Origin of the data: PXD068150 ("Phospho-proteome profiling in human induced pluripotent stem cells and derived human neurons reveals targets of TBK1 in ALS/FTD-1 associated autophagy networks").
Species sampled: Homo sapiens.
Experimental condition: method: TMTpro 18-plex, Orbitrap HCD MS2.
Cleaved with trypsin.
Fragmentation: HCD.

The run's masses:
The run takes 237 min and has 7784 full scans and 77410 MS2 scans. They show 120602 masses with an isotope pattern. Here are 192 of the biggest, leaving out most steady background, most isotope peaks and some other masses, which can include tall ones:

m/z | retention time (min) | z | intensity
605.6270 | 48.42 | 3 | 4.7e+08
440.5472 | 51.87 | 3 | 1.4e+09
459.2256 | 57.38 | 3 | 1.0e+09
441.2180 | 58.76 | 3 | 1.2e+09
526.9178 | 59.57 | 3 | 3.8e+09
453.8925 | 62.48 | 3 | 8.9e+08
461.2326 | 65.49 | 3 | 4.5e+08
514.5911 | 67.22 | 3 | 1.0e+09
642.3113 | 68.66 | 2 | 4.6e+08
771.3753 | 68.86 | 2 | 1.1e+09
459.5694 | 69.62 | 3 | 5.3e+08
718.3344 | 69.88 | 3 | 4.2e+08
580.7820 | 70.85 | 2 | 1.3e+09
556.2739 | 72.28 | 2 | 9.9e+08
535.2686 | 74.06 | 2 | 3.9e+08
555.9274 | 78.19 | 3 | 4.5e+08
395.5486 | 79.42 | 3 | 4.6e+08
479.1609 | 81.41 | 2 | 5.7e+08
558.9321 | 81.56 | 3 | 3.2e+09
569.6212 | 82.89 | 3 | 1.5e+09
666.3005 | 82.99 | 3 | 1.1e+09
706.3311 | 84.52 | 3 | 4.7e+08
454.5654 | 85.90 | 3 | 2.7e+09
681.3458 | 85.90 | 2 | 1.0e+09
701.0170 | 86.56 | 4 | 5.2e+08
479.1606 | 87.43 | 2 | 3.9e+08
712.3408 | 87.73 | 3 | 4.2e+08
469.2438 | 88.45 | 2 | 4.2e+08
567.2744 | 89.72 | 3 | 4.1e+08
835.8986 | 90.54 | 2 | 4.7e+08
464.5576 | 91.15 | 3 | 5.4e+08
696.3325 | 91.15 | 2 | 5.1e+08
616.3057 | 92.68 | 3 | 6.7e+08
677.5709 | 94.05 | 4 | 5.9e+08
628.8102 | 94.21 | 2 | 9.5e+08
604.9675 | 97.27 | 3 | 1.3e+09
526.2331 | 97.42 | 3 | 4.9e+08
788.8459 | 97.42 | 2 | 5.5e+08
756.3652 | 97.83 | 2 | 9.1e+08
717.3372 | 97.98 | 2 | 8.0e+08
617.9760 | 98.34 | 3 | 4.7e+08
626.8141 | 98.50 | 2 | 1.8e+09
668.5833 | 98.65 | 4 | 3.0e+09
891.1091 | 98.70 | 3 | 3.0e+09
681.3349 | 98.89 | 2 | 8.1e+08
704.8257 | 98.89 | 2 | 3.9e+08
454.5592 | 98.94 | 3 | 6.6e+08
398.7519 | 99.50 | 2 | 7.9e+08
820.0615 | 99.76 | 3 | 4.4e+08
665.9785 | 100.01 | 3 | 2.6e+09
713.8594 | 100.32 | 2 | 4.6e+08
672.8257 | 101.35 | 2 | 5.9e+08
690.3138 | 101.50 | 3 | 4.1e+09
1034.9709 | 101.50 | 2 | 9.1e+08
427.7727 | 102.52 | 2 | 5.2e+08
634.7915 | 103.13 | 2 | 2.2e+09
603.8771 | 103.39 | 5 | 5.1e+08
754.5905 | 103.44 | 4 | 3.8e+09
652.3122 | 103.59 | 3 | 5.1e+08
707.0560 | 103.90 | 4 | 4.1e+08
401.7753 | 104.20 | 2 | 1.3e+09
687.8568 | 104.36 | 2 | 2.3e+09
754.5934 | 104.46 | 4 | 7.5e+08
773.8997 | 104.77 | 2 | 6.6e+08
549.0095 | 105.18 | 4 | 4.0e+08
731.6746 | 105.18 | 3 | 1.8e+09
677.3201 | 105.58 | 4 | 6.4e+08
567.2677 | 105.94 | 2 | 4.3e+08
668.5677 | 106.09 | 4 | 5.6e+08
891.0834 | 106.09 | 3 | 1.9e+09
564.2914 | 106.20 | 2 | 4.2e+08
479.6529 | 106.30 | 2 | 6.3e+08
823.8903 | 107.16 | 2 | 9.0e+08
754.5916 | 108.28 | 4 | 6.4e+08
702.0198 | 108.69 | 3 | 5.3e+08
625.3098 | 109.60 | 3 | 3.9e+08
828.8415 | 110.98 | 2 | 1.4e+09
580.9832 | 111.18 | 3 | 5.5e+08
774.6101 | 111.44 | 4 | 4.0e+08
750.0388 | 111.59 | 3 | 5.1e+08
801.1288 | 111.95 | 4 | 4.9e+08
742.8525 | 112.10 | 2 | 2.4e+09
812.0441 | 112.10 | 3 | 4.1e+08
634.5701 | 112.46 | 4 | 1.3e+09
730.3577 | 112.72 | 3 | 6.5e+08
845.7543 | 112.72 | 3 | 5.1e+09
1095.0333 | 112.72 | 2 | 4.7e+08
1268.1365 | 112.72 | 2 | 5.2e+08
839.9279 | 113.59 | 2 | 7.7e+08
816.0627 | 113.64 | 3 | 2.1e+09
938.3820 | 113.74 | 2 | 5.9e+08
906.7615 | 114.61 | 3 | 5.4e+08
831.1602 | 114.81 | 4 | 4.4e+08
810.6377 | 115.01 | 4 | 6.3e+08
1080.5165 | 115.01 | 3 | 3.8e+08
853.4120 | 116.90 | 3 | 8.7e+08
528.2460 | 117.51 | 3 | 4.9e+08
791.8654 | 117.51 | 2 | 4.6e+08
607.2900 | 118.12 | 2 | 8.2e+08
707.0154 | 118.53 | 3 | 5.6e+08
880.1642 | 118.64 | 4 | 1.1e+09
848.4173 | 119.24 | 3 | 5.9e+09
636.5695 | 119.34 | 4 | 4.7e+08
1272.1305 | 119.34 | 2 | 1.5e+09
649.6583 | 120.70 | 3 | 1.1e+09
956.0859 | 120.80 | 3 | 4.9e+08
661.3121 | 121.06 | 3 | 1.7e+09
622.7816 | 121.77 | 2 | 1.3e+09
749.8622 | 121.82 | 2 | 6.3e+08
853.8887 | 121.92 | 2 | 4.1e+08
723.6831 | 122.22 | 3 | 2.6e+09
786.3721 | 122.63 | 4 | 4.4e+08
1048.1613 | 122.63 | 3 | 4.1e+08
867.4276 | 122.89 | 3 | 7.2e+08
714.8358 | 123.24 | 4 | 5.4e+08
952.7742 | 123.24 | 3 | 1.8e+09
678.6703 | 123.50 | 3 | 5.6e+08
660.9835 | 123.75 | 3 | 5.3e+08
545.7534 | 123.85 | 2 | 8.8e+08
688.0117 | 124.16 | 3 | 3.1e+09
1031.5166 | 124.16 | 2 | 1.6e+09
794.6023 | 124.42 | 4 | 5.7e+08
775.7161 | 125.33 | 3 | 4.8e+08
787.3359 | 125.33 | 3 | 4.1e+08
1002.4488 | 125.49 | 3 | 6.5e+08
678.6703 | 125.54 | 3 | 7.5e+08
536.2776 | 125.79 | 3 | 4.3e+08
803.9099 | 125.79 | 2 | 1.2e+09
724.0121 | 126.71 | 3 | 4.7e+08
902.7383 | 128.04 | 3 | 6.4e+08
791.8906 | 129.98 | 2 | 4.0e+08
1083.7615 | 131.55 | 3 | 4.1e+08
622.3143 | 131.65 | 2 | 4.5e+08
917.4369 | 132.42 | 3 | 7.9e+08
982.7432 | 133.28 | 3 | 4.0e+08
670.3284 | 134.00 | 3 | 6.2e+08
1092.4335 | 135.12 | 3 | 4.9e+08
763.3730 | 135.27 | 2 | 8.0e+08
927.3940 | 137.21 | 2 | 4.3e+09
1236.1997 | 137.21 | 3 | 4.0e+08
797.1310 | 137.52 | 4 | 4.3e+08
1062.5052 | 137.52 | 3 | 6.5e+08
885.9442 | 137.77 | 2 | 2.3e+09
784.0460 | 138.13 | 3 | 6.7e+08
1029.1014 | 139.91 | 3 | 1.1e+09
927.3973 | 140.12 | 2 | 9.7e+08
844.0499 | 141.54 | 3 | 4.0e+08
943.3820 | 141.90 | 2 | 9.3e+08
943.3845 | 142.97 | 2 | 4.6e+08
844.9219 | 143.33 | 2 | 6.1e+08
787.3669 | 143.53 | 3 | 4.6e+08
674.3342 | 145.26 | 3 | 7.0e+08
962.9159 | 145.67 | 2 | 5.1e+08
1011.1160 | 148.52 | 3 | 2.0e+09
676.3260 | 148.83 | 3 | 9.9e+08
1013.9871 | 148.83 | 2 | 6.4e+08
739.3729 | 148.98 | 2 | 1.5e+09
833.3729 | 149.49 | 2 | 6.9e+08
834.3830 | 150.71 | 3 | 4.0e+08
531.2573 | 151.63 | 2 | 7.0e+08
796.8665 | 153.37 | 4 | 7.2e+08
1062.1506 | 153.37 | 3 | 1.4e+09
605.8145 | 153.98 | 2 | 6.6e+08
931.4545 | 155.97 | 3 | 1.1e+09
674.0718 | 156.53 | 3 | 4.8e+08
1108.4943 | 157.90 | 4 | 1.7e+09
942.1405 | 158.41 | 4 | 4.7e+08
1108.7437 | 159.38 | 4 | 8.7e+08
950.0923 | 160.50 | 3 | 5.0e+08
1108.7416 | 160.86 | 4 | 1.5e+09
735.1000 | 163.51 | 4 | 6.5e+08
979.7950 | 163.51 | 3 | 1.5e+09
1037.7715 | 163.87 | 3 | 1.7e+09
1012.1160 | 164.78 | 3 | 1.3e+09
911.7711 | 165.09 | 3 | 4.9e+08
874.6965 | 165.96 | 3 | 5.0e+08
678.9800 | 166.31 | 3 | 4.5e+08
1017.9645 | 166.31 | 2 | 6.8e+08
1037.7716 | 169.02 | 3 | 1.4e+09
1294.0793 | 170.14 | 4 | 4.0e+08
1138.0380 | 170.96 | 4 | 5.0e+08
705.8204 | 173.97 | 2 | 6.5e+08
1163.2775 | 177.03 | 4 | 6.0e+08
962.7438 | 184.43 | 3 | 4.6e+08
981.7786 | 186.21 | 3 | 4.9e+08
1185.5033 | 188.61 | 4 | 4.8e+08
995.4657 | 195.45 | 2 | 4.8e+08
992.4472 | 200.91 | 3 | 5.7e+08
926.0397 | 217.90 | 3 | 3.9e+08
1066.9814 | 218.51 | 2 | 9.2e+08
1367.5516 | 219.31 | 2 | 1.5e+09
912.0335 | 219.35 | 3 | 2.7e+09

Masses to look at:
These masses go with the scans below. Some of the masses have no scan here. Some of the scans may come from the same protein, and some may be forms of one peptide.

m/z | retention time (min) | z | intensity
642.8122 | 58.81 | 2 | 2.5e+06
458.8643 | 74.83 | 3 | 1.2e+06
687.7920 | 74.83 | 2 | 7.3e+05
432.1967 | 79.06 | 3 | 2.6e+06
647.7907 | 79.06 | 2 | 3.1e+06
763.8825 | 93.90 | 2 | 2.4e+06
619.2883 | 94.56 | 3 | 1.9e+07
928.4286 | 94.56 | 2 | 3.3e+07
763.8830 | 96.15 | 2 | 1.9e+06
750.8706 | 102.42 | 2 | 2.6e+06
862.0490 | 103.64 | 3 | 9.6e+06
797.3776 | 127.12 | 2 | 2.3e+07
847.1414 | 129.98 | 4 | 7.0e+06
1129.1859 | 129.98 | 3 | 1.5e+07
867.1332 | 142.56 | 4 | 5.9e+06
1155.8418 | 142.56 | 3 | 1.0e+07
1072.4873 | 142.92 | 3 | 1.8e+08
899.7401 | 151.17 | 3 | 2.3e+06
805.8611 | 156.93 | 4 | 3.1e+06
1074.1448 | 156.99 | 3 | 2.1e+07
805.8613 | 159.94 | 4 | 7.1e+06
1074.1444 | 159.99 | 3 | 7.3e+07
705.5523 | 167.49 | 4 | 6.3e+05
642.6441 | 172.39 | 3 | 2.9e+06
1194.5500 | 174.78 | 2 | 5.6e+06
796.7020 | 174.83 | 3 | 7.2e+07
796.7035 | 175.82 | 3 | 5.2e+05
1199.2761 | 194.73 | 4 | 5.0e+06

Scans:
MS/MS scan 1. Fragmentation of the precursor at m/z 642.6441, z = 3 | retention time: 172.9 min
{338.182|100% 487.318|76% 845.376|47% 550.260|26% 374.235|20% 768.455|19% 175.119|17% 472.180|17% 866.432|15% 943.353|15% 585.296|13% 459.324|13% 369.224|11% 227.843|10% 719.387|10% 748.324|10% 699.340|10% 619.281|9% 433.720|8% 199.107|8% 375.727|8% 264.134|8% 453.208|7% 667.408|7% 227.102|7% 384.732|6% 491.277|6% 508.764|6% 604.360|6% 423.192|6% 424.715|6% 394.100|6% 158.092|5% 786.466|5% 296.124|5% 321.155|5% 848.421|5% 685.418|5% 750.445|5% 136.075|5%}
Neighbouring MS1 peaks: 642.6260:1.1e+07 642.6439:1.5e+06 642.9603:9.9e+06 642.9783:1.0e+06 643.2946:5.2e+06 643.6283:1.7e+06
Best match: (tmtpro)-DALDLS(ph)DINSEPPR - 90%
Source protein: Membrane-associated tyrosine- and threonine-specific cdc2-inhibitory kinase (PKMYT1, Q99640)
Peak identities: [(158.092, "y1-NH3"), (175.119, "y1"), (369.224, "y3"), (491.277, "b2"), (585.296, "y5"), (604.360, "b3"), (699.340, "y6"), (719.387, "b4")]

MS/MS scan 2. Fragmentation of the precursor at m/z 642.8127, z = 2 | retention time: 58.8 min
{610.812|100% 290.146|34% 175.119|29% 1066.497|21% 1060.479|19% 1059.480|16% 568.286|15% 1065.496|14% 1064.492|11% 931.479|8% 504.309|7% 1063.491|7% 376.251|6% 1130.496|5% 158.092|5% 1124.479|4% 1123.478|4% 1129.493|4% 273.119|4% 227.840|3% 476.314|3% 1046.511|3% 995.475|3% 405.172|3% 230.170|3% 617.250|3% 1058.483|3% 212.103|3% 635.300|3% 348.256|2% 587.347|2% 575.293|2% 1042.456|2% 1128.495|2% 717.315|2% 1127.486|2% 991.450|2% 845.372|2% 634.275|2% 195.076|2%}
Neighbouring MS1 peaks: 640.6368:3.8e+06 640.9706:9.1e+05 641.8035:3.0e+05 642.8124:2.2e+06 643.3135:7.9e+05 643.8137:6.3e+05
Best match: (tmtpro)-AQM(ox)QTDDR - 99%
Source protein: Ubiquitin conjugation factor E4 B (UBE4B, O95155)
Peak identities: [(158.092, "y1-NH3"), (175.119, "y1"), (273.119, "y2-NH3"), (290.146, "y2"), (348.256, "a1"), (376.251, "b1"), (405.172, "y3"), (476.314, "a2"), (504.309, "b2"), (587.347, "b3-CH4SO"), (610.812, "precursor-CH4SO++"), (617.250, "y5-NH3"), (634.275, "y5"), (717.315, "y6-CH4SO"), (845.372, "y7-CH4SO"), (931.479, "b6-CH4SO"), (995.475, "b6"), (1046.511, "b7-CH4SO")]

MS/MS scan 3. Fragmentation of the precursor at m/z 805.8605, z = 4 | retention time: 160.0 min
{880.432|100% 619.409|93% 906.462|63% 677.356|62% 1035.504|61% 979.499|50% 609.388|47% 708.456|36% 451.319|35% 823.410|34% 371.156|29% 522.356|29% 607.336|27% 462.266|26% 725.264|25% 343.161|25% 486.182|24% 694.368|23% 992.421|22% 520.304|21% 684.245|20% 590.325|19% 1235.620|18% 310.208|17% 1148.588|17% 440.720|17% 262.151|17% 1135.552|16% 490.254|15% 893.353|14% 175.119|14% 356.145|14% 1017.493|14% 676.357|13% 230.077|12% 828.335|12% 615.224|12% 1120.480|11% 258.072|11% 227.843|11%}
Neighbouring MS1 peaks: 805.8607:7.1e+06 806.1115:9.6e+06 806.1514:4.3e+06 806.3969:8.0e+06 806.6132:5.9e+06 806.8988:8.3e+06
Best match: (tmtpro)-SQSSEGVSS(ph)LSSS(ph)PSNSLETQSQSLSR - 15% or (tmtpro)-SQSSEGVSSLS(ph)SS(ph)PSNSLETQSQSLSR - 15% or (tmtpro)-SQSSEGVSSLSS(ph)S(ph)PSNSLETQSQSLSR - 10% or (tmtpro)-SQSSEGVSSLSSS(ph)PS(ph)NSLETQSQSLSR - 10% or anything else - 50%
Source protein: Ubiquitin conjugation factor E4 B (UBE4B, O95155), if the peptide is right
Peak identities (best match): [(175.119, "y1"), (262.151, "y2"), (462.266, "y4"), (520.304, "b2"), (590.325, "y5"), (607.336, "b3"), (676.357, "b4-H2O"), (677.356, "y6"), (694.368, "b4"), (823.410, "b5"), (880.432, "b6"), (906.462, "y8"), (979.499, "b7"), (1017.493, "y9-H2O"), (1035.504, "y9"), (1135.552, "b9-H3PO4"), (1148.588, "y10"), (1235.620, "y11")]

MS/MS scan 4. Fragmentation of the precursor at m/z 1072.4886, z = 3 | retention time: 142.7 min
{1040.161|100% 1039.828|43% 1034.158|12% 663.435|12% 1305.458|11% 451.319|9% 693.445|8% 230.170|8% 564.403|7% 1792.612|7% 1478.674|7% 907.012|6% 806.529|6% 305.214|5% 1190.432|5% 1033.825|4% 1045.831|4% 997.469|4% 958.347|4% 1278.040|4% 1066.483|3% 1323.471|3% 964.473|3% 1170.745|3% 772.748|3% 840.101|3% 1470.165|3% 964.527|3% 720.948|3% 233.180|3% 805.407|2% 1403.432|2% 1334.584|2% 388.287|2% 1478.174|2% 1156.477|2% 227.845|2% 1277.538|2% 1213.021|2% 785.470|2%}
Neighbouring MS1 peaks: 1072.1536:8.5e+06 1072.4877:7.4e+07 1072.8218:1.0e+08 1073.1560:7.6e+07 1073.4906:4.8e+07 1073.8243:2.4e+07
Best match: (tmtpro)-EDADEPGRVPT(ph)EDYM(ox)S(ph)HIIEK(tmtpro) - 25% or (tmtpro)-EDADEPGRVPTEDY(ph)M(ox)S(ph)HIIEK(tmtpro) - 20% or (tmtpro)-EDADEPGRVPT(ph)EDY(ph)M(ox)SHIIEK(tmtpro) - 10% or anything else - 45%
Source protein: Heparan-sulfate 6-O-sulfotransferase 1 (HS6ST1, O60243), if the peptide is right
Peak identities (best match): [(305.214, "cleaved tag"), (451.319, "y1"), (693.445, "y3"), (806.529, "y4"), (1039.828, "precursor-H3PO4+++"), (1040.161, "precursor-H3PO4+++ isotope"), (1066.483, "precursor-H2O+++"), (1156.477, "b17-H3PO4++"), (1213.021, "b18-H3PO4++")]

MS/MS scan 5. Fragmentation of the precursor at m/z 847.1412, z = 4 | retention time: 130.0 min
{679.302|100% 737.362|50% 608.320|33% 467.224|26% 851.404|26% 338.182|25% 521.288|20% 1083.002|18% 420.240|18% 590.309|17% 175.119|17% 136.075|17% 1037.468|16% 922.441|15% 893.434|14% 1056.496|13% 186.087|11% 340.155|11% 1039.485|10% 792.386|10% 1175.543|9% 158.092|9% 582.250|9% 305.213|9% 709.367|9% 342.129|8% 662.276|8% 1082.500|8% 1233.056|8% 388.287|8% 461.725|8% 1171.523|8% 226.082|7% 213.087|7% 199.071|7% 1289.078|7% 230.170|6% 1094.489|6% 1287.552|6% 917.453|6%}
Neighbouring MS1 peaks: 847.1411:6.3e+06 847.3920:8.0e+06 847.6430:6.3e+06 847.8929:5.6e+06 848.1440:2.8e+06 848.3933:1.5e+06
Best match: (tmtpro)-DTSENADGQSDENK(tmtpro)DDYTIPDEYR - 99%
Source protein: Matrin-3 (MATR3, P43243)
Peak identities: [(136.075, "Y immonium"), (158.092, "y1-NH3"), (175.119, "y1"), (186.087, "internal-NA"), (213.087, "internal-PD"), (305.213, "cleaved tag"), (338.182, "y2"), (340.155, "y5++"), (342.129, "internal-PDE"), (420.240, "b1"), (467.224, "y3"), (521.288, "b2"), (582.250, "y4"), (590.309, "b3-H2O"), (608.320, "b3"), (662.276, "y5-NH3"), (679.302, "y5"), (709.367, "a4"), (737.362, "b4"), (792.386, "y6"), (851.404, "b5"), (893.434, "y7"), (922.441, "b6"), (1037.468, "b7"), (1056.496, "y8"), (1082.500, "y15++"), (1083.002, "y15++ isotope"), (1094.489, "b8"), (1171.523, "y9"), (1289.078, "b18-NH3++")]

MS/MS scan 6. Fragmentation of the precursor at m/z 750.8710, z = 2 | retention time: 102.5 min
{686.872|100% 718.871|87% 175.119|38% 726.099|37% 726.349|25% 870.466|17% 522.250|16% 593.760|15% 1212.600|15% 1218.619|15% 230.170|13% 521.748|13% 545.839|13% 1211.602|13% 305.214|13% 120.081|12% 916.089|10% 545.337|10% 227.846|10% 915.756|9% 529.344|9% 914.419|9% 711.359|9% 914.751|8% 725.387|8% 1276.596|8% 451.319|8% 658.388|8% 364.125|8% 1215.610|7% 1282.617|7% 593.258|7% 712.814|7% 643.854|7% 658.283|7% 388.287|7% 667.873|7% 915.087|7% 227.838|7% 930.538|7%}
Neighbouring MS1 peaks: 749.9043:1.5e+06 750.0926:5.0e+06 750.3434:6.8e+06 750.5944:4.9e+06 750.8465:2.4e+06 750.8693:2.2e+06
Best match: (tmtpro)-M(ox)DM(ox)EEIIQR - 90%
Source protein: Polyadenylate-binding protein-interacting protein 1 (PAIP1, Q9H074)
Peak identities: [(175.119, "y1"), (305.214, "cleaved tag"), (529.344, "y4"), (658.388, "y5"), (718.871, "precursor-CH4SO++"), (870.466, "y7-CH4SO")]

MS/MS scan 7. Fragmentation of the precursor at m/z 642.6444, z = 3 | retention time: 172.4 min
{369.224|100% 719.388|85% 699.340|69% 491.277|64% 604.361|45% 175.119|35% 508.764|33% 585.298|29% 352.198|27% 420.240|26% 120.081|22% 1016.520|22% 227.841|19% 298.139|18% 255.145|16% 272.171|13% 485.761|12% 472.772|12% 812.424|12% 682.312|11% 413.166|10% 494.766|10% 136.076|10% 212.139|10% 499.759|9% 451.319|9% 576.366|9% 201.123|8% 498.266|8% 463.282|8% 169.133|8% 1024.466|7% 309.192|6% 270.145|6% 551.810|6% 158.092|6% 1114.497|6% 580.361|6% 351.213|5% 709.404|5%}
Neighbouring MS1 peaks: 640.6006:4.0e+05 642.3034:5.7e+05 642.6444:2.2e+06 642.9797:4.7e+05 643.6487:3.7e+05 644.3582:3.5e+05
Same precursor as scan 1. Recurring here: that scan's b2, b3, b4, y1, y3, y5 and y6.
Best match: (tmtpro)-DALDLS(ph)DINSEPPR - 99%
Source protein: Membrane-associated tyrosine- and threonine-specific cdc2-inhibitory kinase (PKMYT1, Q99640)
Peak identities: [(158.092, "y1-NH3"), (175.119, "y1"), (255.145, "y2-NH3"), (272.171, "y2"), (351.213, "y3-H2O"), (352.198, "y3-NH3"), (369.224, "y3"), (420.240, "b1"), (463.282, "a2"), (491.277, "b2"), (498.266, "y4"), (576.366, "a3"), (585.298, "y5"), (604.361, "b3"), (682.312, "y6-NH3"), (699.340, "y6"), (719.388, "b4"), (812.424, "y7"), (1016.520, "b7-H3PO4"), (1114.497, "b7")]

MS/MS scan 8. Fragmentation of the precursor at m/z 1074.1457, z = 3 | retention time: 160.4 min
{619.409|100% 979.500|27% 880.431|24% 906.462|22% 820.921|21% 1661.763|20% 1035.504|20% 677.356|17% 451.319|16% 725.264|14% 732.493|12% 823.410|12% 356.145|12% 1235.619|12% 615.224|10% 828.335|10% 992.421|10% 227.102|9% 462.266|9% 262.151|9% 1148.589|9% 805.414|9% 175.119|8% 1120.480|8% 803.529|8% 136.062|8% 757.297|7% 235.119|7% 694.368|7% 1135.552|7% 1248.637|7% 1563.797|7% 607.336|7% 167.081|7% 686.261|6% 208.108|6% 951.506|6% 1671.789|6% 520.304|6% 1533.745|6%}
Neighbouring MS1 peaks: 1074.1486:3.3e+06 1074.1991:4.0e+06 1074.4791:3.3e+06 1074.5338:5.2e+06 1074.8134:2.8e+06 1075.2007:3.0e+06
Best match: (tmtpro)-SQSSEGVSS(ph)LSSS(ph)PSNSLETQSQSLSR - 30% or (tmtpro)-SQSSEGVS(ph)SLSSS(ph)PSNSLETQSQSLSR - 25% or (tmtpro)-SQSSEGVSSLSS(ph)S(ph)PSNSLETQSQSLSR - 10% or (tmtpro)-SQSSEGVSS(ph)LS(ph)SSPSNSLETQSQSLSR - 10% or anything else - 25%
Source protein: Ubiquitin conjugation factor E4 B (UBE4B, O95155), if the peptide is right
Peak identities (best match): [(175.119, "y1"), (262.151, "y2"), (462.266, "y4"), (520.304, "b2"), (607.336, "b3"), (677.356, "y6"), (694.368, "b4"), (805.414, "y7"), (823.410, "b5"), (880.431, "b6"), (906.462, "y8"), (951.506, "a7"), (979.500, "b7"), (1035.504, "y9"), (1135.552, "b9-H3PO4"), (1148.589, "y10"), (1235.619, "y11"), (1248.637, "b10-H3PO4"), (1533.745, "y14")]

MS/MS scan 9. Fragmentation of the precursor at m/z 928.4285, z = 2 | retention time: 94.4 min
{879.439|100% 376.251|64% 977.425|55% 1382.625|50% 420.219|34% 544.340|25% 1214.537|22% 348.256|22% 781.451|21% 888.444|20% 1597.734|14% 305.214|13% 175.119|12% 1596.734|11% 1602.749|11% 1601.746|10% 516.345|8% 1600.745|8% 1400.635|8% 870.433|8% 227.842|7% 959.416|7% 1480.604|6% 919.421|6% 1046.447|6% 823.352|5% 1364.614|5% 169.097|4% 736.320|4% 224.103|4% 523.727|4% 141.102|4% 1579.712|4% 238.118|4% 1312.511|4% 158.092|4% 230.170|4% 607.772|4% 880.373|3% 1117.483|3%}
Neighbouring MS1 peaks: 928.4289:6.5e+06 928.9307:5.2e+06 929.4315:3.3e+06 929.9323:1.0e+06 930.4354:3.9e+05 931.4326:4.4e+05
Best match: (tmtpro)-APAPAS(ph)PGSSNDSSAR - 99%
Source protein: Microtubule-associated protein 1S (MAP1S, Q66K74)
Peak identities: [(141.102, "internal-PA-CO"), (158.092, "y1-NH3"), (169.097, "internal-PA"), (175.119, "y1"), (305.214, "cleaved tag"), (348.256, "a1"), (376.251, "b1"), (420.219, "y4"), (516.345, "a3"), (523.727, "y11-H3PO4++"), (544.340, "b3"), (607.772, "y13-H3PO4++"), (736.320, "y7"), (781.451, "b6-H3PO4"), (823.352, "y8"), (880.373, "y9"), (919.421, "precursor-H2O++"), (959.416, "y10-H2O"), (977.425, "y10"), (1046.447, "y11-H3PO4"), (1117.483, "y12-H3PO4"), (1214.537, "y13-H3PO4"), (1312.511, "y13"), (1382.625, "y15-H3PO4"), (1480.604, "y15")]

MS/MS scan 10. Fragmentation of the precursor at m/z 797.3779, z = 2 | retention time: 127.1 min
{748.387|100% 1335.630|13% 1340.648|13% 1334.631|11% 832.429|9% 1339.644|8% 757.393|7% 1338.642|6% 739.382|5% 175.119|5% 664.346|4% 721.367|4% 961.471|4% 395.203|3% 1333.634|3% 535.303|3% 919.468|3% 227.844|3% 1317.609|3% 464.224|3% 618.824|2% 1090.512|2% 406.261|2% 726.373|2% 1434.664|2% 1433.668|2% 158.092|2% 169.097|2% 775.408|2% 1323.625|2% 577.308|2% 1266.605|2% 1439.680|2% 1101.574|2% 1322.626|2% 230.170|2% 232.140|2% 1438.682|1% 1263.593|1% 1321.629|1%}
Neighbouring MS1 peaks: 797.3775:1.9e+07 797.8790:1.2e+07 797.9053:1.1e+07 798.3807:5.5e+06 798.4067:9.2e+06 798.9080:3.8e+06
Best match: (tmtpro)-TEEGPTLS(ph)YGR - 99%
Source protein: Matrin-3 (MATR3, P43243)
Peak identities: [(158.092, "y1-NH3"), (175.119, "y1"), (232.140, "y2"), (395.203, "y3"), (406.261, "b1"), (464.224, "y4-H3PO4"), (535.303, "b2"), (577.308, "y5-H3PO4"), (664.346, "b3"), (721.367, "b4"), (748.387, "precursor-H3PO4++"), (775.408, "y7-H3PO4"), (832.429, "y8-H3PO4"), (919.468, "b6"), (961.471, "y9-H3PO4"), (1090.512, "y10-H3PO4"), (1101.574, "b8-H3PO4")]

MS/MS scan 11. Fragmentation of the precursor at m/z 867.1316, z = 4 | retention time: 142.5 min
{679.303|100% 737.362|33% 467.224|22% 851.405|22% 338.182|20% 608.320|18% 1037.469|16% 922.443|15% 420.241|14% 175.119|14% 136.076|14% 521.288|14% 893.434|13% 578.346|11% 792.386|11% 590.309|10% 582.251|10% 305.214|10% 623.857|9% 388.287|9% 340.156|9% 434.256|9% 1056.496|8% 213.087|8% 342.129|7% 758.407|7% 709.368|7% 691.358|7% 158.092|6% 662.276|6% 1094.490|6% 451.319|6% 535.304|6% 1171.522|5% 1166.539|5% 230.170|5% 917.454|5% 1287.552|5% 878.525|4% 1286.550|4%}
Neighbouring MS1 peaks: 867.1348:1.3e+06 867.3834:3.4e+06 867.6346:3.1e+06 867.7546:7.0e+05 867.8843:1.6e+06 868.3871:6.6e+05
Against scan 5, the neutral mass is about 79.96 Da heavier. Recurring here: scan 5's y3, y4, y5, y5++, y6, y7, y8 and y9.
Best match: (tmtpro)-DTSENADGQS(ph)DENK(tmtpro)DDYTIPDEYR - 99%
Source protein: Matrin-3 (MATR3, P43243)
Peak identities: [(136.076, "Y immonium"), (158.092, "y1-NH3"), (175.119, "y1"), (213.087, "internal-PD"), (305.214, "cleaved tag"), (338.182, "y2"), (340.156, "y5++"), (342.129, "internal-PDE"), (420.241, "b1"), (467.224, "y3"), (521.288, "b2"), (582.251, "y4"), (590.309, "b3-H2O"), (608.320, "b3"), (662.276, "y5-NH3"), (679.303, "y5"), (709.368, "a4"), (737.362, "b4"), (792.386, "y6"), (851.405, "b5"), (893.434, "y7"), (922.443, "b6"), (1037.469, "b7"), (1056.496, "y8"), (1094.490, "b8"), (1171.522, "y9"), (1286.550, "y10"), (1287.552, "y10 isotope")]

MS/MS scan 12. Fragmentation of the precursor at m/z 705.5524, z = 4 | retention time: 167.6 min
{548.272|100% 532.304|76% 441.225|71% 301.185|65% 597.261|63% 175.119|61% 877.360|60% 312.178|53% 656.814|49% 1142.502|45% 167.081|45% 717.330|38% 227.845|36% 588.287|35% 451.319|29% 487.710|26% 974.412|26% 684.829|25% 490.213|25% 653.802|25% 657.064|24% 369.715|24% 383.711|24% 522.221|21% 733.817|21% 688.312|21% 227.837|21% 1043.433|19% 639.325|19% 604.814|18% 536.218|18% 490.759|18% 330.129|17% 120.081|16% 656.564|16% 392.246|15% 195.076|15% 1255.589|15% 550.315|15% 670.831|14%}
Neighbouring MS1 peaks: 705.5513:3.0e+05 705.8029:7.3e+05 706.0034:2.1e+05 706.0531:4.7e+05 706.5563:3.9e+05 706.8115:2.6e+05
Best match: (tmtpro)-SAS(ph)PHDVDLC(cam)LVS(ph)PC(cam)EFEHR - 99%
Source protein: Microtubule-associated protein 1S (MAP1S, Q66K74)
Peak identities: [(120.081, "F immonium"), (175.119, "y1"), (312.178, "y2"), (330.129, "internal-DVD"), (383.711, "b5-H3PO4++"), (392.246, "b1"), (487.710, "y7++"), (490.213, "b6++"), (490.759, "b7-H3PO4++"), (522.221, "y8-H3PO4++"), (532.304, "b3-H3PO4"), (548.272, "b8-H3PO4++"), (588.287, "y4"), (597.261, "b8++"), (604.814, "b9-H3PO4++"), (653.802, "b9++"), (684.829, "b10-H3PO4++"), (717.330, "y5"), (733.817, "b10++"), (877.360, "y6"), (974.412, "y7"), (1043.433, "y8-H3PO4"), (1142.502, "y9-H3PO4"), (1255.589, "y10-H3PO4")]

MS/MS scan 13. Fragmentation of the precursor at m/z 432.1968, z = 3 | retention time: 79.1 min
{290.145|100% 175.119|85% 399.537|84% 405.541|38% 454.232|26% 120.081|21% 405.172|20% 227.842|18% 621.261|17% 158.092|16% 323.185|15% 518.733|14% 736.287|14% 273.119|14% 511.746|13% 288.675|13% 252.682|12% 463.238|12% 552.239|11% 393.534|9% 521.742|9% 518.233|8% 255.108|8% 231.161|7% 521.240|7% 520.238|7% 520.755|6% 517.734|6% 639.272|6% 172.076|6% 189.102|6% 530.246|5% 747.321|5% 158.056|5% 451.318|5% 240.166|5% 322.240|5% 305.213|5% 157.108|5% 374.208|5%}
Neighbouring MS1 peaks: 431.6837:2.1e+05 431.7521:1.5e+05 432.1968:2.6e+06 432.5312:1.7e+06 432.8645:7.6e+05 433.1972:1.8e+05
Best match: (tmtpro)-RDS(ph)FDDR - 99%
Source protein: Matrin-3 (MATR3, P43243)
Peak identities: [(120.081, "F immonium"), (157.108, "y1-H2O"), (158.092, "y1-NH3"), (175.119, "y1"), (231.161, "b1++"), (273.119, "y2-NH3"), (288.675, "b2++"), (290.145, "y2"), (305.213, "cleaved tag"), (323.185, "b3-H3PO4++"), (399.537, "precursor-H3PO4+++"), (405.172, "y3"), (454.232, "b5-H3PO4++"), (511.746, "b6-H3PO4++"), (552.239, "y4"), (621.261, "y5-H3PO4"), (736.287, "y6-H3PO4")]

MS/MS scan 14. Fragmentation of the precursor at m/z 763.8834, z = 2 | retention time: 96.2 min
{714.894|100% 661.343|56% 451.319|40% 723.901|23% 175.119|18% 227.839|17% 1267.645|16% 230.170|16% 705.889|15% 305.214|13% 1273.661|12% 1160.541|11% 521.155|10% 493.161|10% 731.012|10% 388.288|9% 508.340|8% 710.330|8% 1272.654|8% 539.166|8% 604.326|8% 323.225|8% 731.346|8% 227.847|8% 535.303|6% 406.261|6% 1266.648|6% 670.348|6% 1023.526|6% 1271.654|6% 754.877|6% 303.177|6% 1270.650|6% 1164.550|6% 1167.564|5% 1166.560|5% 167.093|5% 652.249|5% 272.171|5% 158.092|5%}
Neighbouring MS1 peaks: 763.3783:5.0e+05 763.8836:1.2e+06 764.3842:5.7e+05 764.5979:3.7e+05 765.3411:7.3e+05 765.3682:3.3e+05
Best match: (tmtpro)-TES(ph)STEGK(tmtpro) - 70% or (tmtpro)-TESS(ph)TEGK(tmtpro) - 20% or (tmtpro)-TESST(ph)EGK(tmtpro) - 10%
Source protein: Matrin-3 (MATR3, P43243)
Peak identities (best match): [(305.214, "cleaved tag"), (406.261, "b1"), (451.319, "y1"), (508.340, "y2"), (535.303, "b2"), (604.326, "b3-H3PO4"), (714.894, "precursor-H3PO4++"), (754.877, "precursor-H2O++"), (1023.526, "y7-H3PO4")]

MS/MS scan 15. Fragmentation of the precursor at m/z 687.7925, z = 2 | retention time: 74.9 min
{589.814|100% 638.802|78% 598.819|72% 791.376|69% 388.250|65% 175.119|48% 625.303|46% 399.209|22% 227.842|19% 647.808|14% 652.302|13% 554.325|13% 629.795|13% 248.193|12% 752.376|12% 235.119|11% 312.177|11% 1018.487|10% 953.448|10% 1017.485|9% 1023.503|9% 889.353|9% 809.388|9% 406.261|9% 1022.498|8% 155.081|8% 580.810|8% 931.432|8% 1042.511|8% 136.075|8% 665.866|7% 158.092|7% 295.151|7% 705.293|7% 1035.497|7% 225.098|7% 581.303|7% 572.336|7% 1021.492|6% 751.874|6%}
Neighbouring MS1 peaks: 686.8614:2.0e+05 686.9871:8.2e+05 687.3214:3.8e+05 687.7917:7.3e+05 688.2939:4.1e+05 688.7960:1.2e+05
Best match: (tmtpro)-T(ph)PS(ph)PESHR - 99%
Source protein: Microtubule-associated protein 1S (MAP1S, Q66K74)
Peak identities: [(158.092, "y1-NH3"), (175.119, "y1"), (295.151, "y2-NH3"), (312.177, "y2"), (399.209, "y3"), (625.303, "y5"), (638.802, "precursor-H3PO4++"), (652.302, "b3-H3PO4"), (791.376, "y7-H3PO4"), (889.353, "y7")]

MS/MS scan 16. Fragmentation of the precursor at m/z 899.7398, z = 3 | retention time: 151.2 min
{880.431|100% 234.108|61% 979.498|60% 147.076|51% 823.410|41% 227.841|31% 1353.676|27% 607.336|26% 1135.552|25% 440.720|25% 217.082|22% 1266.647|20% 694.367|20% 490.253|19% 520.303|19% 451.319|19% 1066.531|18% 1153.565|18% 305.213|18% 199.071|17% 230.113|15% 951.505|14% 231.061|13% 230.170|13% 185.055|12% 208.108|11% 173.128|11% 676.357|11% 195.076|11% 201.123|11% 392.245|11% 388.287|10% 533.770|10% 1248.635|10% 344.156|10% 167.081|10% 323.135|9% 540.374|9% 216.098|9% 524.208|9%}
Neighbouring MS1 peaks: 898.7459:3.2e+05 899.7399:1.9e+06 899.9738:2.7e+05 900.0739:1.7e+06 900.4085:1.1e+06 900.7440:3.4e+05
Best match: (tmtpro)-SQSSEGVSSLSSS(ph)PSNSLETQSQ - 65% or (tmtpro)-SQSSEGVSSLSSSPSNS(ph)LETQSQ - 15% or (tmtpro)-SQSSEGVSSLSSSPS(ph)NSLETQSQ - 10% or (tmtpro)-SQSSEGVSSLSS(ph)SPSNSLETQSQ - 5%
Source protein: Ubiquitin conjugation factor E4 B (UBE4B, O95155)
Peak identities (best match): [(147.076, "y1"), (173.128, "internal-SL-CO"), (201.123, "internal-SL"), (216.098, "y2-H2O"), (217.082, "y2-NH3"), (230.113, "internal-TQ"), (234.108, "y2"), (305.213, "cleaved tag"), (344.156, "y3-H2O"), (392.245, "b1"), (520.303, "b2"), (607.336, "b3"), (676.357, "b4-H2O"), (694.367, "b4"), (823.410, "b5"), (880.431, "b6"), (951.505, "a7"), (979.498, "b7"), (1066.531, "b8"), (1135.552, "b9-H2O"), (1153.565, "b9"), (1248.635, "b10-H2O"), (1266.647, "b10"), (1353.676, "b11")]

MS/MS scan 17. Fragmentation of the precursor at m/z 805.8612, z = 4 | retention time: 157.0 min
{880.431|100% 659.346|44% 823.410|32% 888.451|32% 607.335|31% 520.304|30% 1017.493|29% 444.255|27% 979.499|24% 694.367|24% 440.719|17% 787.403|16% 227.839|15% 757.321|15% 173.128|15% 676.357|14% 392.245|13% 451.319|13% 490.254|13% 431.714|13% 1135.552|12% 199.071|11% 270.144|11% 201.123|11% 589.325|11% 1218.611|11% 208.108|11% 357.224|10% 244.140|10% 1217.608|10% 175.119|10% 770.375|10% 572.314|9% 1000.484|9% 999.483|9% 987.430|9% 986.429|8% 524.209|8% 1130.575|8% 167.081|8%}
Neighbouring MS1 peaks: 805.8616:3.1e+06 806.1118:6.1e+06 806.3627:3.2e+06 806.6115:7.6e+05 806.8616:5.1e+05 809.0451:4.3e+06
Best match: (tmtpro)-SQSSEGVSSLSSS(ph)PSNSLETQSQSLS(ph)R - 35% or (tmtpro)-SQSSEGVSS(ph)LSSSPSNSLETQSQSLS(ph)R - 15% or (tmtpro)-SQSSEGVS(ph)SLSSSPSNSLETQSQSLS(ph)R - 15% or (tmtpro)-SQSSEGVSSLS(ph)SSPSNSLETQSQSLS(ph)R - 10% or anything else - 25%
Source protein: Ubiquitin conjugation factor E4 B (UBE4B, O95155), if the peptide is right
Peak identities (best match): [(173.128, "internal-SL-CO"), (175.119, "y1"), (201.123, "internal-SL"), (244.140, "y2-H3PO4"), (357.224, "y3-H3PO4"), (392.245, "b1"), (444.255, "y4-H3PO4"), (520.304, "b2"), (572.314, "y5-H3PO4"), (589.325, "b3-H2O"), (607.335, "b3"), (659.346, "y6-H3PO4"), (676.357, "b4-H2O"), (694.367, "b4"), (757.321, "y6"), (787.403, "y7-H3PO4"), (823.410, "b5"), (880.431, "b6"), (888.451, "y8-H3PO4"), (979.499, "b7"), (986.429, "y8"), (987.430, "y8 isotope"), (1017.493, "y9-H3PO4"), (1130.575, "y10-H3PO4"), (1135.552, "b9-H2O"), (1217.608, "y11-H3PO4"), (1218.611, "y11-H3PO4 isotope")]

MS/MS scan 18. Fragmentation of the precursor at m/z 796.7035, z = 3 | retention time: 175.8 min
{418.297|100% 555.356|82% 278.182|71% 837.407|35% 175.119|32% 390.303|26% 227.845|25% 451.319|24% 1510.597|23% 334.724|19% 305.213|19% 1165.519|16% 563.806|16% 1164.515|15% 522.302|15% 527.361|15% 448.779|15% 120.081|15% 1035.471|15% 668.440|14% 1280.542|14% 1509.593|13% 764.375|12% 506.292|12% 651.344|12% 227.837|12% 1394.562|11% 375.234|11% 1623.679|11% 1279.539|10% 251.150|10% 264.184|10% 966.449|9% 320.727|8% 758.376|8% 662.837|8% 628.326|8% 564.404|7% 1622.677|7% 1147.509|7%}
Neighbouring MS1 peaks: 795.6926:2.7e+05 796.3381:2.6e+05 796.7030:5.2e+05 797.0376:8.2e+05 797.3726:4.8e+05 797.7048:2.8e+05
Best match: (tmtpro)-IHLLDDDES(ph)EGEEFTVR - 99%
Source protein: Recombining binding protein suppressor of hairless (RBPJ, Q06330)
Peak identities: [(120.081, "F immonium"), (175.119, "y1"), (251.150, "internal-HL"), (278.182, "b2++"), (305.213, "cleaved tag"), (334.724, "b3++"), (375.234, "y3"), (390.303, "a1"), (418.297, "b1"), (448.779, "b5++"), (506.292, "b6++"), (522.302, "y4"), (527.361, "a2"), (555.356, "b2"), (563.806, "b7++"), (628.326, "b8++"), (651.344, "y5"), (662.837, "b9-H3PO4++"), (668.440, "b3"), (837.407, "y7"), (966.449, "y8"), (1035.471, "y9-H3PO4"), (1164.515, "y10-H3PO4"), (1165.519, "y10-H3PO4 isotope"), (1279.539, "y11-H3PO4"), (1280.542, "y11-H3PO4 isotope"), (1394.562, "y12-H3PO4"), (1509.593, "y13-H3PO4"), (1510.597, "y13-H3PO4 isotope"), (1622.677, "y14-H3PO4"), (1623.679, "y14-H3PO4 isotope")]

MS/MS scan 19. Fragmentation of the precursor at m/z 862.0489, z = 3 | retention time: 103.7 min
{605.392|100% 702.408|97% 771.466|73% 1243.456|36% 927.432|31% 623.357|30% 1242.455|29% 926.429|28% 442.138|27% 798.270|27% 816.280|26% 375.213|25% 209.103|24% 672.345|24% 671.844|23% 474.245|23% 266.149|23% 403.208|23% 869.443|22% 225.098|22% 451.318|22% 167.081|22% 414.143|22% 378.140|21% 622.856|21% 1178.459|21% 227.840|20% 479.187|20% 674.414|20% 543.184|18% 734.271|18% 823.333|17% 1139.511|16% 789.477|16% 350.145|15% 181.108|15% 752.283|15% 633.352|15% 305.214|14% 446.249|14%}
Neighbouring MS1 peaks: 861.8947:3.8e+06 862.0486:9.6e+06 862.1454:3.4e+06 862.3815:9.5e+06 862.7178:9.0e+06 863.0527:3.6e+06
Best match: (ac)-M(ox)DHTEGSPAEEPPAHAPS(ph)PGK(tmtpro) - 90%
Source protein: Recombining binding protein suppressor of hairless (RBPJ, Q06330)
Peak identities: [(266.149, "internal-PPA"), (305.214, "cleaved tag"), (378.140, "b3-CH4SO"), (403.208, "internal-PPAH"), (414.143, "a3"), (442.138, "b3"), (451.318, "y1"), (474.245, "internal-PPAHA"), (479.187, "b4-CH4SO"), (543.184, "b4"), (605.392, "y3"), (622.856, "y10-H3PO4++"), (623.357, "y10-H3PO4++ isotope"), (671.844, "y10++"), (672.345, "y10++ isotope"), (674.414, "y4-H3PO4"), (752.283, "b7-CH4SO"), (771.466, "y5-H3PO4"), (798.270, "b7-H2O"), (816.280, "b7"), (869.443, "y5"), (1178.459, "b11-CH4SO"), (1242.455, "b11"), (1243.456, "b11 isotope")]

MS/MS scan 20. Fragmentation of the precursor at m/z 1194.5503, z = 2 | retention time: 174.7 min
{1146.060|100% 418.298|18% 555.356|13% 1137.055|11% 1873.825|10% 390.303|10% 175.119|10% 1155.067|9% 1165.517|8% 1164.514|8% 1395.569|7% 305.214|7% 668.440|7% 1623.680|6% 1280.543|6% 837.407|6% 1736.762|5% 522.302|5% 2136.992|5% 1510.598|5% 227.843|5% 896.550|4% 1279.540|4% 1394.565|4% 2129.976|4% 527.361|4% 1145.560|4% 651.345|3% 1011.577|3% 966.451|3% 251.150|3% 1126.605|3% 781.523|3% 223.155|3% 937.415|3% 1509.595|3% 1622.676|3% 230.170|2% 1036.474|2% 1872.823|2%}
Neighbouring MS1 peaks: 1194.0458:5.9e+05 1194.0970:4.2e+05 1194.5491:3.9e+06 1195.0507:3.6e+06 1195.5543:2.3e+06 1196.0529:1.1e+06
Same neutral mass as scan 18, in a different charge state. Recurring here: scan 18's b1, b2, b3, y1, y4, y5, y7 and y8.
Best match: (tmtpro)-IHLLDDDES(ph)EGEEFTVR - 99%
Source protein: Recombining binding protein suppressor of hairless (RBPJ, Q06330)
Peak identities: [(175.119, "y1"), (305.214, "cleaved tag"), (390.303, "a1"), (418.298, "b1"), (522.302, "y4"), (527.361, "a2"), (555.356, "b2"), (651.345, "y5"), (668.440, "b3"), (781.523, "b4"), (837.407, "y7"), (896.550, "b5"), (966.451, "y8"), (1011.577, "b6"), (1126.605, "b7"), (1145.560, "precursor-H3PO4++"), (1164.514, "y10-H3PO4"), (1165.517, "y10-H3PO4 isotope"), (1279.540, "y11-H3PO4"), (1280.543, "y11-H3PO4 isotope"), (1394.565, "y12-H3PO4"), (1509.595, "y13-H3PO4"), (1510.598, "y13-H3PO4 isotope"), (1622.676, "y14-H3PO4"), (1872.823, "y16-H3PO4")]

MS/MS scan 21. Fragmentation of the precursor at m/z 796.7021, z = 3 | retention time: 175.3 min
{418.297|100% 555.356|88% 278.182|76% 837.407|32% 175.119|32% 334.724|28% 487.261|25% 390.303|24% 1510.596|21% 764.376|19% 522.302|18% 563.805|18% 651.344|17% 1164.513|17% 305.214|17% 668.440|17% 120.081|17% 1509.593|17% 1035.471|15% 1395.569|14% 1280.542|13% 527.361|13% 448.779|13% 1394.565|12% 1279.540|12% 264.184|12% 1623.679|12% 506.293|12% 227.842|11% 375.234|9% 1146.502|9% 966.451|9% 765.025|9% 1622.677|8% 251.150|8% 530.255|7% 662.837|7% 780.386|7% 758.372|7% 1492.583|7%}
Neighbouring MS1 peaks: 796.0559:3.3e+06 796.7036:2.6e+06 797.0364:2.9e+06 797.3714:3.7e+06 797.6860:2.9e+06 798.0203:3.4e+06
Same neutral mass as scan 20, in a different charge state. The peaks in common include that scan's b1, b2, b3, y1, y4, y5, y7 and y8.
Best match: (tmtpro)-IHLLDDDES(ph)EGEEFTVR - 99%
Source protein: Recombining binding protein suppressor of hairless (RBPJ, Q06330)
Peak identities: [(120.081, "F immonium"), (175.119, "y1"), (251.150, "internal-HL"), (278.182, "b2++"), (305.214, "cleaved tag"), (334.724, "b3++"), (375.234, "y3"), (390.303, "a1"), (418.297, "b1"), (448.779, "b5++"), (506.293, "b6++"), (522.302, "y4"), (527.361, "a2"), (555.356, "b2"), (563.805, "b7++"), (651.344, "y5"), (662.837, "b9-H3PO4++"), (668.440, "b3"), (780.386, "y6"), (837.407, "y7"), (966.451, "y8"), (1035.471, "y9-H3PO4"), (1164.513, "y10-H3PO4"), (1279.540, "y11-H3PO4"), (1280.542, "y11-H3PO4 isotope"), (1394.565, "y12-H3PO4"), (1395.569, "y12-H3PO4 isotope"), (1509.593, "y13-H3PO4"), (1510.596, "y13-H3PO4 isotope"), (1622.677, "y14-H3PO4"), (1623.679, "y14-H3PO4 isotope")]

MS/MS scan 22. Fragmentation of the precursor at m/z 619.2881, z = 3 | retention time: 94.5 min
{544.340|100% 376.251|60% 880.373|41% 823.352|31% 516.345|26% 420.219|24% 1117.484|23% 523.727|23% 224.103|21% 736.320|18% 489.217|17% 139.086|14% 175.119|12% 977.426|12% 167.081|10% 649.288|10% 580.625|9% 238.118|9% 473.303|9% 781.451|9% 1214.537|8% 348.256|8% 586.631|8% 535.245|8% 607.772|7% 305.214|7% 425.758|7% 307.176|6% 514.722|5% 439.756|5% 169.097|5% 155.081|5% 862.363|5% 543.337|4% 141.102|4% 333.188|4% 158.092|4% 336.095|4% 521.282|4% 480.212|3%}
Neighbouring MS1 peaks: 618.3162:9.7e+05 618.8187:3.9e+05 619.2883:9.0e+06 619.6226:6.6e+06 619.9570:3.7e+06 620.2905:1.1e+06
The same neutral mass as scan 9, at another charge and at about the same time. Recurring here: that scan's b1, b3, y1, y4, y7, y8, y9 and y10.
Best match: (tmtpro)-APAPAS(ph)PGSSNDSSAR - 99%
Source protein: Microtubule-associated protein 1S (MAP1S, Q66K74)
Peak identities: [(141.102, "internal-PA-CO"), (155.081, "internal-PG"), (158.092, "y1-NH3"), (169.097, "internal-PA"), (175.119, "y1"), (305.214, "cleaved tag"), (333.188, "y3"), (336.095, "internal-PAS(ph)"), (348.256, "a1"), (376.251, "b1"), (420.219, "y4"), (473.303, "b2"), (480.212, "y10-H2O++"), (489.217, "y10++"), (516.345, "a3"), (523.727, "y11-H3PO4++"), (535.245, "y5"), (544.340, "b3"), (586.631, "precursor-H3PO4+++"), (607.772, "y13-H3PO4++"), (649.288, "y6"), (736.320, "y7"), (781.451, "b6-H3PO4"), (823.352, "y8"), (862.363, "y9-H2O"), (880.373, "y9"), (977.426, "y10"), (1117.484, "y12-H3PO4"), (1214.537, "y13-H3PO4")]

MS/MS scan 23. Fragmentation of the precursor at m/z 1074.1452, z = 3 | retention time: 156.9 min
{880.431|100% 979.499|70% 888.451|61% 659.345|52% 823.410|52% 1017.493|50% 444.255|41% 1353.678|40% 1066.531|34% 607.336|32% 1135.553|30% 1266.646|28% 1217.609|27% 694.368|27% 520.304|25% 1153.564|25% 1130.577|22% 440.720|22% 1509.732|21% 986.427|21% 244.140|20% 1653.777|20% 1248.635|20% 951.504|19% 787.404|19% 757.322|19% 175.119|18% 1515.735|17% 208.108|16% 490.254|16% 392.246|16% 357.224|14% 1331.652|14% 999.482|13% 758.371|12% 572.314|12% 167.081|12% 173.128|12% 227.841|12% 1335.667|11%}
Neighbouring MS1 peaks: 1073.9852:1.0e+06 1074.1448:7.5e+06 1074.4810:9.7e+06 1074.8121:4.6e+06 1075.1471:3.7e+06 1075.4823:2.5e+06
Best match: (tmtpro)-SQSSEGVSSLSSS(ph)PSNSLETQSQSLS(ph)R - 90% or (tmtpro)-SQSSEGVSSLSS(ph)SPSNSLETQSQSLS(ph)R - 5%
Source protein: Ubiquitin conjugation factor E4 B (UBE4B, O95155)
Peak identities (best match): [(175.119, "y1"), (244.140, "y2-H3PO4"), (357.224, "y3-H3PO4"), (392.246, "b1"), (444.255, "y4-H3PO4"), (520.304, "b2"), (572.314, "y5-H3PO4"), (607.336, "b3"), (659.345, "y6-H3PO4"), (694.368, "b4"), (757.322, "y6"), (758.371, "y14-H3PO4++"), (787.404, "y7-H3PO4"), (823.410, "b5"), (880.431, "b6"), (888.451, "y8-H3PO4"), (951.504, "a7"), (979.499, "b7"), (986.427, "y8"), (1017.493, "y9-H3PO4"), (1066.531, "b8"), (1130.577, "y10-H3PO4"), (1135.553, "b9-H2O"), (1153.564, "b9"), (1217.609, "y11-H3PO4"), (1248.635, "b10-H2O"), (1266.646, "b10"), (1331.652, "y12-H3PO4"), (1335.667, "b11-H2O"), (1353.678, "b11"), (1509.732, "b13-H3PO4"), (1515.735, "y14-H3PO4")]

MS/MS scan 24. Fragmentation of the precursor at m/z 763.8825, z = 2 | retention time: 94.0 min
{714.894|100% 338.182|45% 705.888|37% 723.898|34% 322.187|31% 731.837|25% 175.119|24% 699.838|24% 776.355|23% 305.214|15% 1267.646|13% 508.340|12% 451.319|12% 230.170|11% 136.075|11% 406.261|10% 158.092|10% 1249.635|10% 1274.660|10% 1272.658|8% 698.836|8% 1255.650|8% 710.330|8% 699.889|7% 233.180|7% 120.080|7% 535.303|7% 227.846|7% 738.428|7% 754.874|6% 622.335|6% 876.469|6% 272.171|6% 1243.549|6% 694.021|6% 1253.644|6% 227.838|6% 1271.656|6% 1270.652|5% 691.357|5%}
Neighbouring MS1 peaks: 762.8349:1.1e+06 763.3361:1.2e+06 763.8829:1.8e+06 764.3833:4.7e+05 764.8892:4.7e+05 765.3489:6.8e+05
Best match: (tmtpro)-TESS(ph)TEGK(tmtpro) - 95%
Source protein: Matrin-3 (MATR3, P43243)
Peak identities: [(305.214, "cleaved tag"), (406.261, "b1"), (451.319, "y1"), (508.340, "y2"), (535.303, "b2"), (622.335, "b3"), (691.357, "b4-H3PO4"), (714.894, "precursor-H3PO4++"), (738.428, "y4"), (754.874, "precursor-H2O++")]

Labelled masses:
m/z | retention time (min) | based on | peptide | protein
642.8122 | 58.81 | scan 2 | (tmtpro)-AQM(ox)QTDDR | UBE4B
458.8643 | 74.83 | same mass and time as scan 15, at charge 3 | (tmtpro)-T(ph)PS(ph)PESHR | MAP1S
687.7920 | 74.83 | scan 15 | (tmtpro)-T(ph)PS(ph)PESHR | MAP1S
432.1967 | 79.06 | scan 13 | (tmtpro)-RDS(ph)FDDR | MATR3
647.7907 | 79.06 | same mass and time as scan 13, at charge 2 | (tmtpro)-RDS(ph)FDDR | MATR3
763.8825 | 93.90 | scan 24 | (tmtpro)-TESS(ph)TEGK(tmtpro) | MATR3
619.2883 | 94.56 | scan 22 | (tmtpro)-APAPAS(ph)PGSSNDSSAR | MAP1S
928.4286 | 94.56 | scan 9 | (tmtpro)-APAPAS(ph)PGSSNDSSAR | MAP1S
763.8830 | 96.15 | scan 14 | (tmtpro)-TES(ph)STEGK(tmtpro) (site uncertain) | MATR3
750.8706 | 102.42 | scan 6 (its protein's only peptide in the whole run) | (tmtpro)-M(ox)DM(ox)EEIIQR | PAIP1 (rests on one peptide)
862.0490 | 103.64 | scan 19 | (ac)-M(ox)DHTEGSPAEEPPAHAPS(ph)PGK(tmtpro) | RBPJ
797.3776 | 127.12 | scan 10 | (tmtpro)-TEEGPTLS(ph)YGR | MATR3
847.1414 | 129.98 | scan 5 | (tmtpro)-DTSENADGQSDENK(tmtpro)DDYTIPDEYR | MATR3
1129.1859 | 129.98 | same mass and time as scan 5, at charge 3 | (tmtpro)-DTSENADGQSDENK(tmtpro)DDYTIPDEYR | MATR3
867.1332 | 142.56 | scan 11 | (tmtpro)-DTSENADGQS(ph)DENK(tmtpro)DDYTIPDEYR | MATR3
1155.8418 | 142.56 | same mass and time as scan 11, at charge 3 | (tmtpro)-DTSENADGQS(ph)DENK(tmtpro)DDYTIPDEYR | MATR3
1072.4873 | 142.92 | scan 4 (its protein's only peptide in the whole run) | (tmtpro)-EDADEPGRVPT(ph)EDYM(ox)S(ph)HIIEK(tmtpro) (only a guess) | HS6ST1, if the peptide is right (rests on one peptide)
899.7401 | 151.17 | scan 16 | (tmtpro)-SQSSEGVSSLSSS(ph)PSNSLETQSQ (site uncertain) | UBE4B
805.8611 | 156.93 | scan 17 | (tmtpro)-SQSSEGVSSLSSS(ph)PSNSLETQSQSLS(ph)R (only a guess) | UBE4B, if the peptide is right
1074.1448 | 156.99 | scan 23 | (tmtpro)-SQSSEGVSSLSSS(ph)PSNSLETQSQSLS(ph)R (site uncertain) | UBE4B
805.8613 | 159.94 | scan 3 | (tmtpro)-SQSSEGVSS(ph)LSSS(ph)PSNSLETQSQSLSR (only a guess) | UBE4B, if the peptide is right
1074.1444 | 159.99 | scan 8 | (tmtpro)-SQSSEGVSS(ph)LSSS(ph)PSNSLETQSQSLSR (only a guess) | UBE4B, if the peptide is right
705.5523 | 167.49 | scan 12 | (tmtpro)-SAS(ph)PHDVDLC(cam)LVS(ph)PC(cam)EFEHR | MAP1S
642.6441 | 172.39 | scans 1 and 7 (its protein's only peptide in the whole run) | (tmtpro)-DALDLS(ph)DINSEPPR | PKMYT1 (rests on one peptide)
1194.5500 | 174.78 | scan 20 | (tmtpro)-IHLLDDDES(ph)EGEEFTVR | RBPJ
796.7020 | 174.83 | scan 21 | (tmtpro)-IHLLDDDES(ph)EGEEFTVR | RBPJ
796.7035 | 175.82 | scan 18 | (tmtpro)-IHLLDDDES(ph)EGEEFTVR | RBPJ
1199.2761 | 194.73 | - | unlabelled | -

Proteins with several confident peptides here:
- Scans 2, 16 and 23: 3 peptides of Ubiquitin conjugation factor E4 B (UBE4B, O95155). These scans cover residues 76-102 and 672-679 of its 1302 residues. Scans 3, 8 and 17 may belong here too.
- Scans 5, 10, 11, 13, 14 and 24: 4 peptides of Matrin-3 (MATR3, P43243). These scans cover residues 150-160, 186-192, 618-625 and 757-780 of its 847 residues.
- Scans 9, 12, 15 and 22: 3 peptides of Microtubule-associated protein 1S (MAP1S, Q66K74). These scans cover residues 638-645, 729-748 and 754-769 of its 1059 residues.
- Scans 18, 19, 20 and 21: 2 peptides of Recombining binding protein suppressor of hairless (RBPJ, Q06330). These scans cover residues 1-21 and 222-238 of its 500 residues.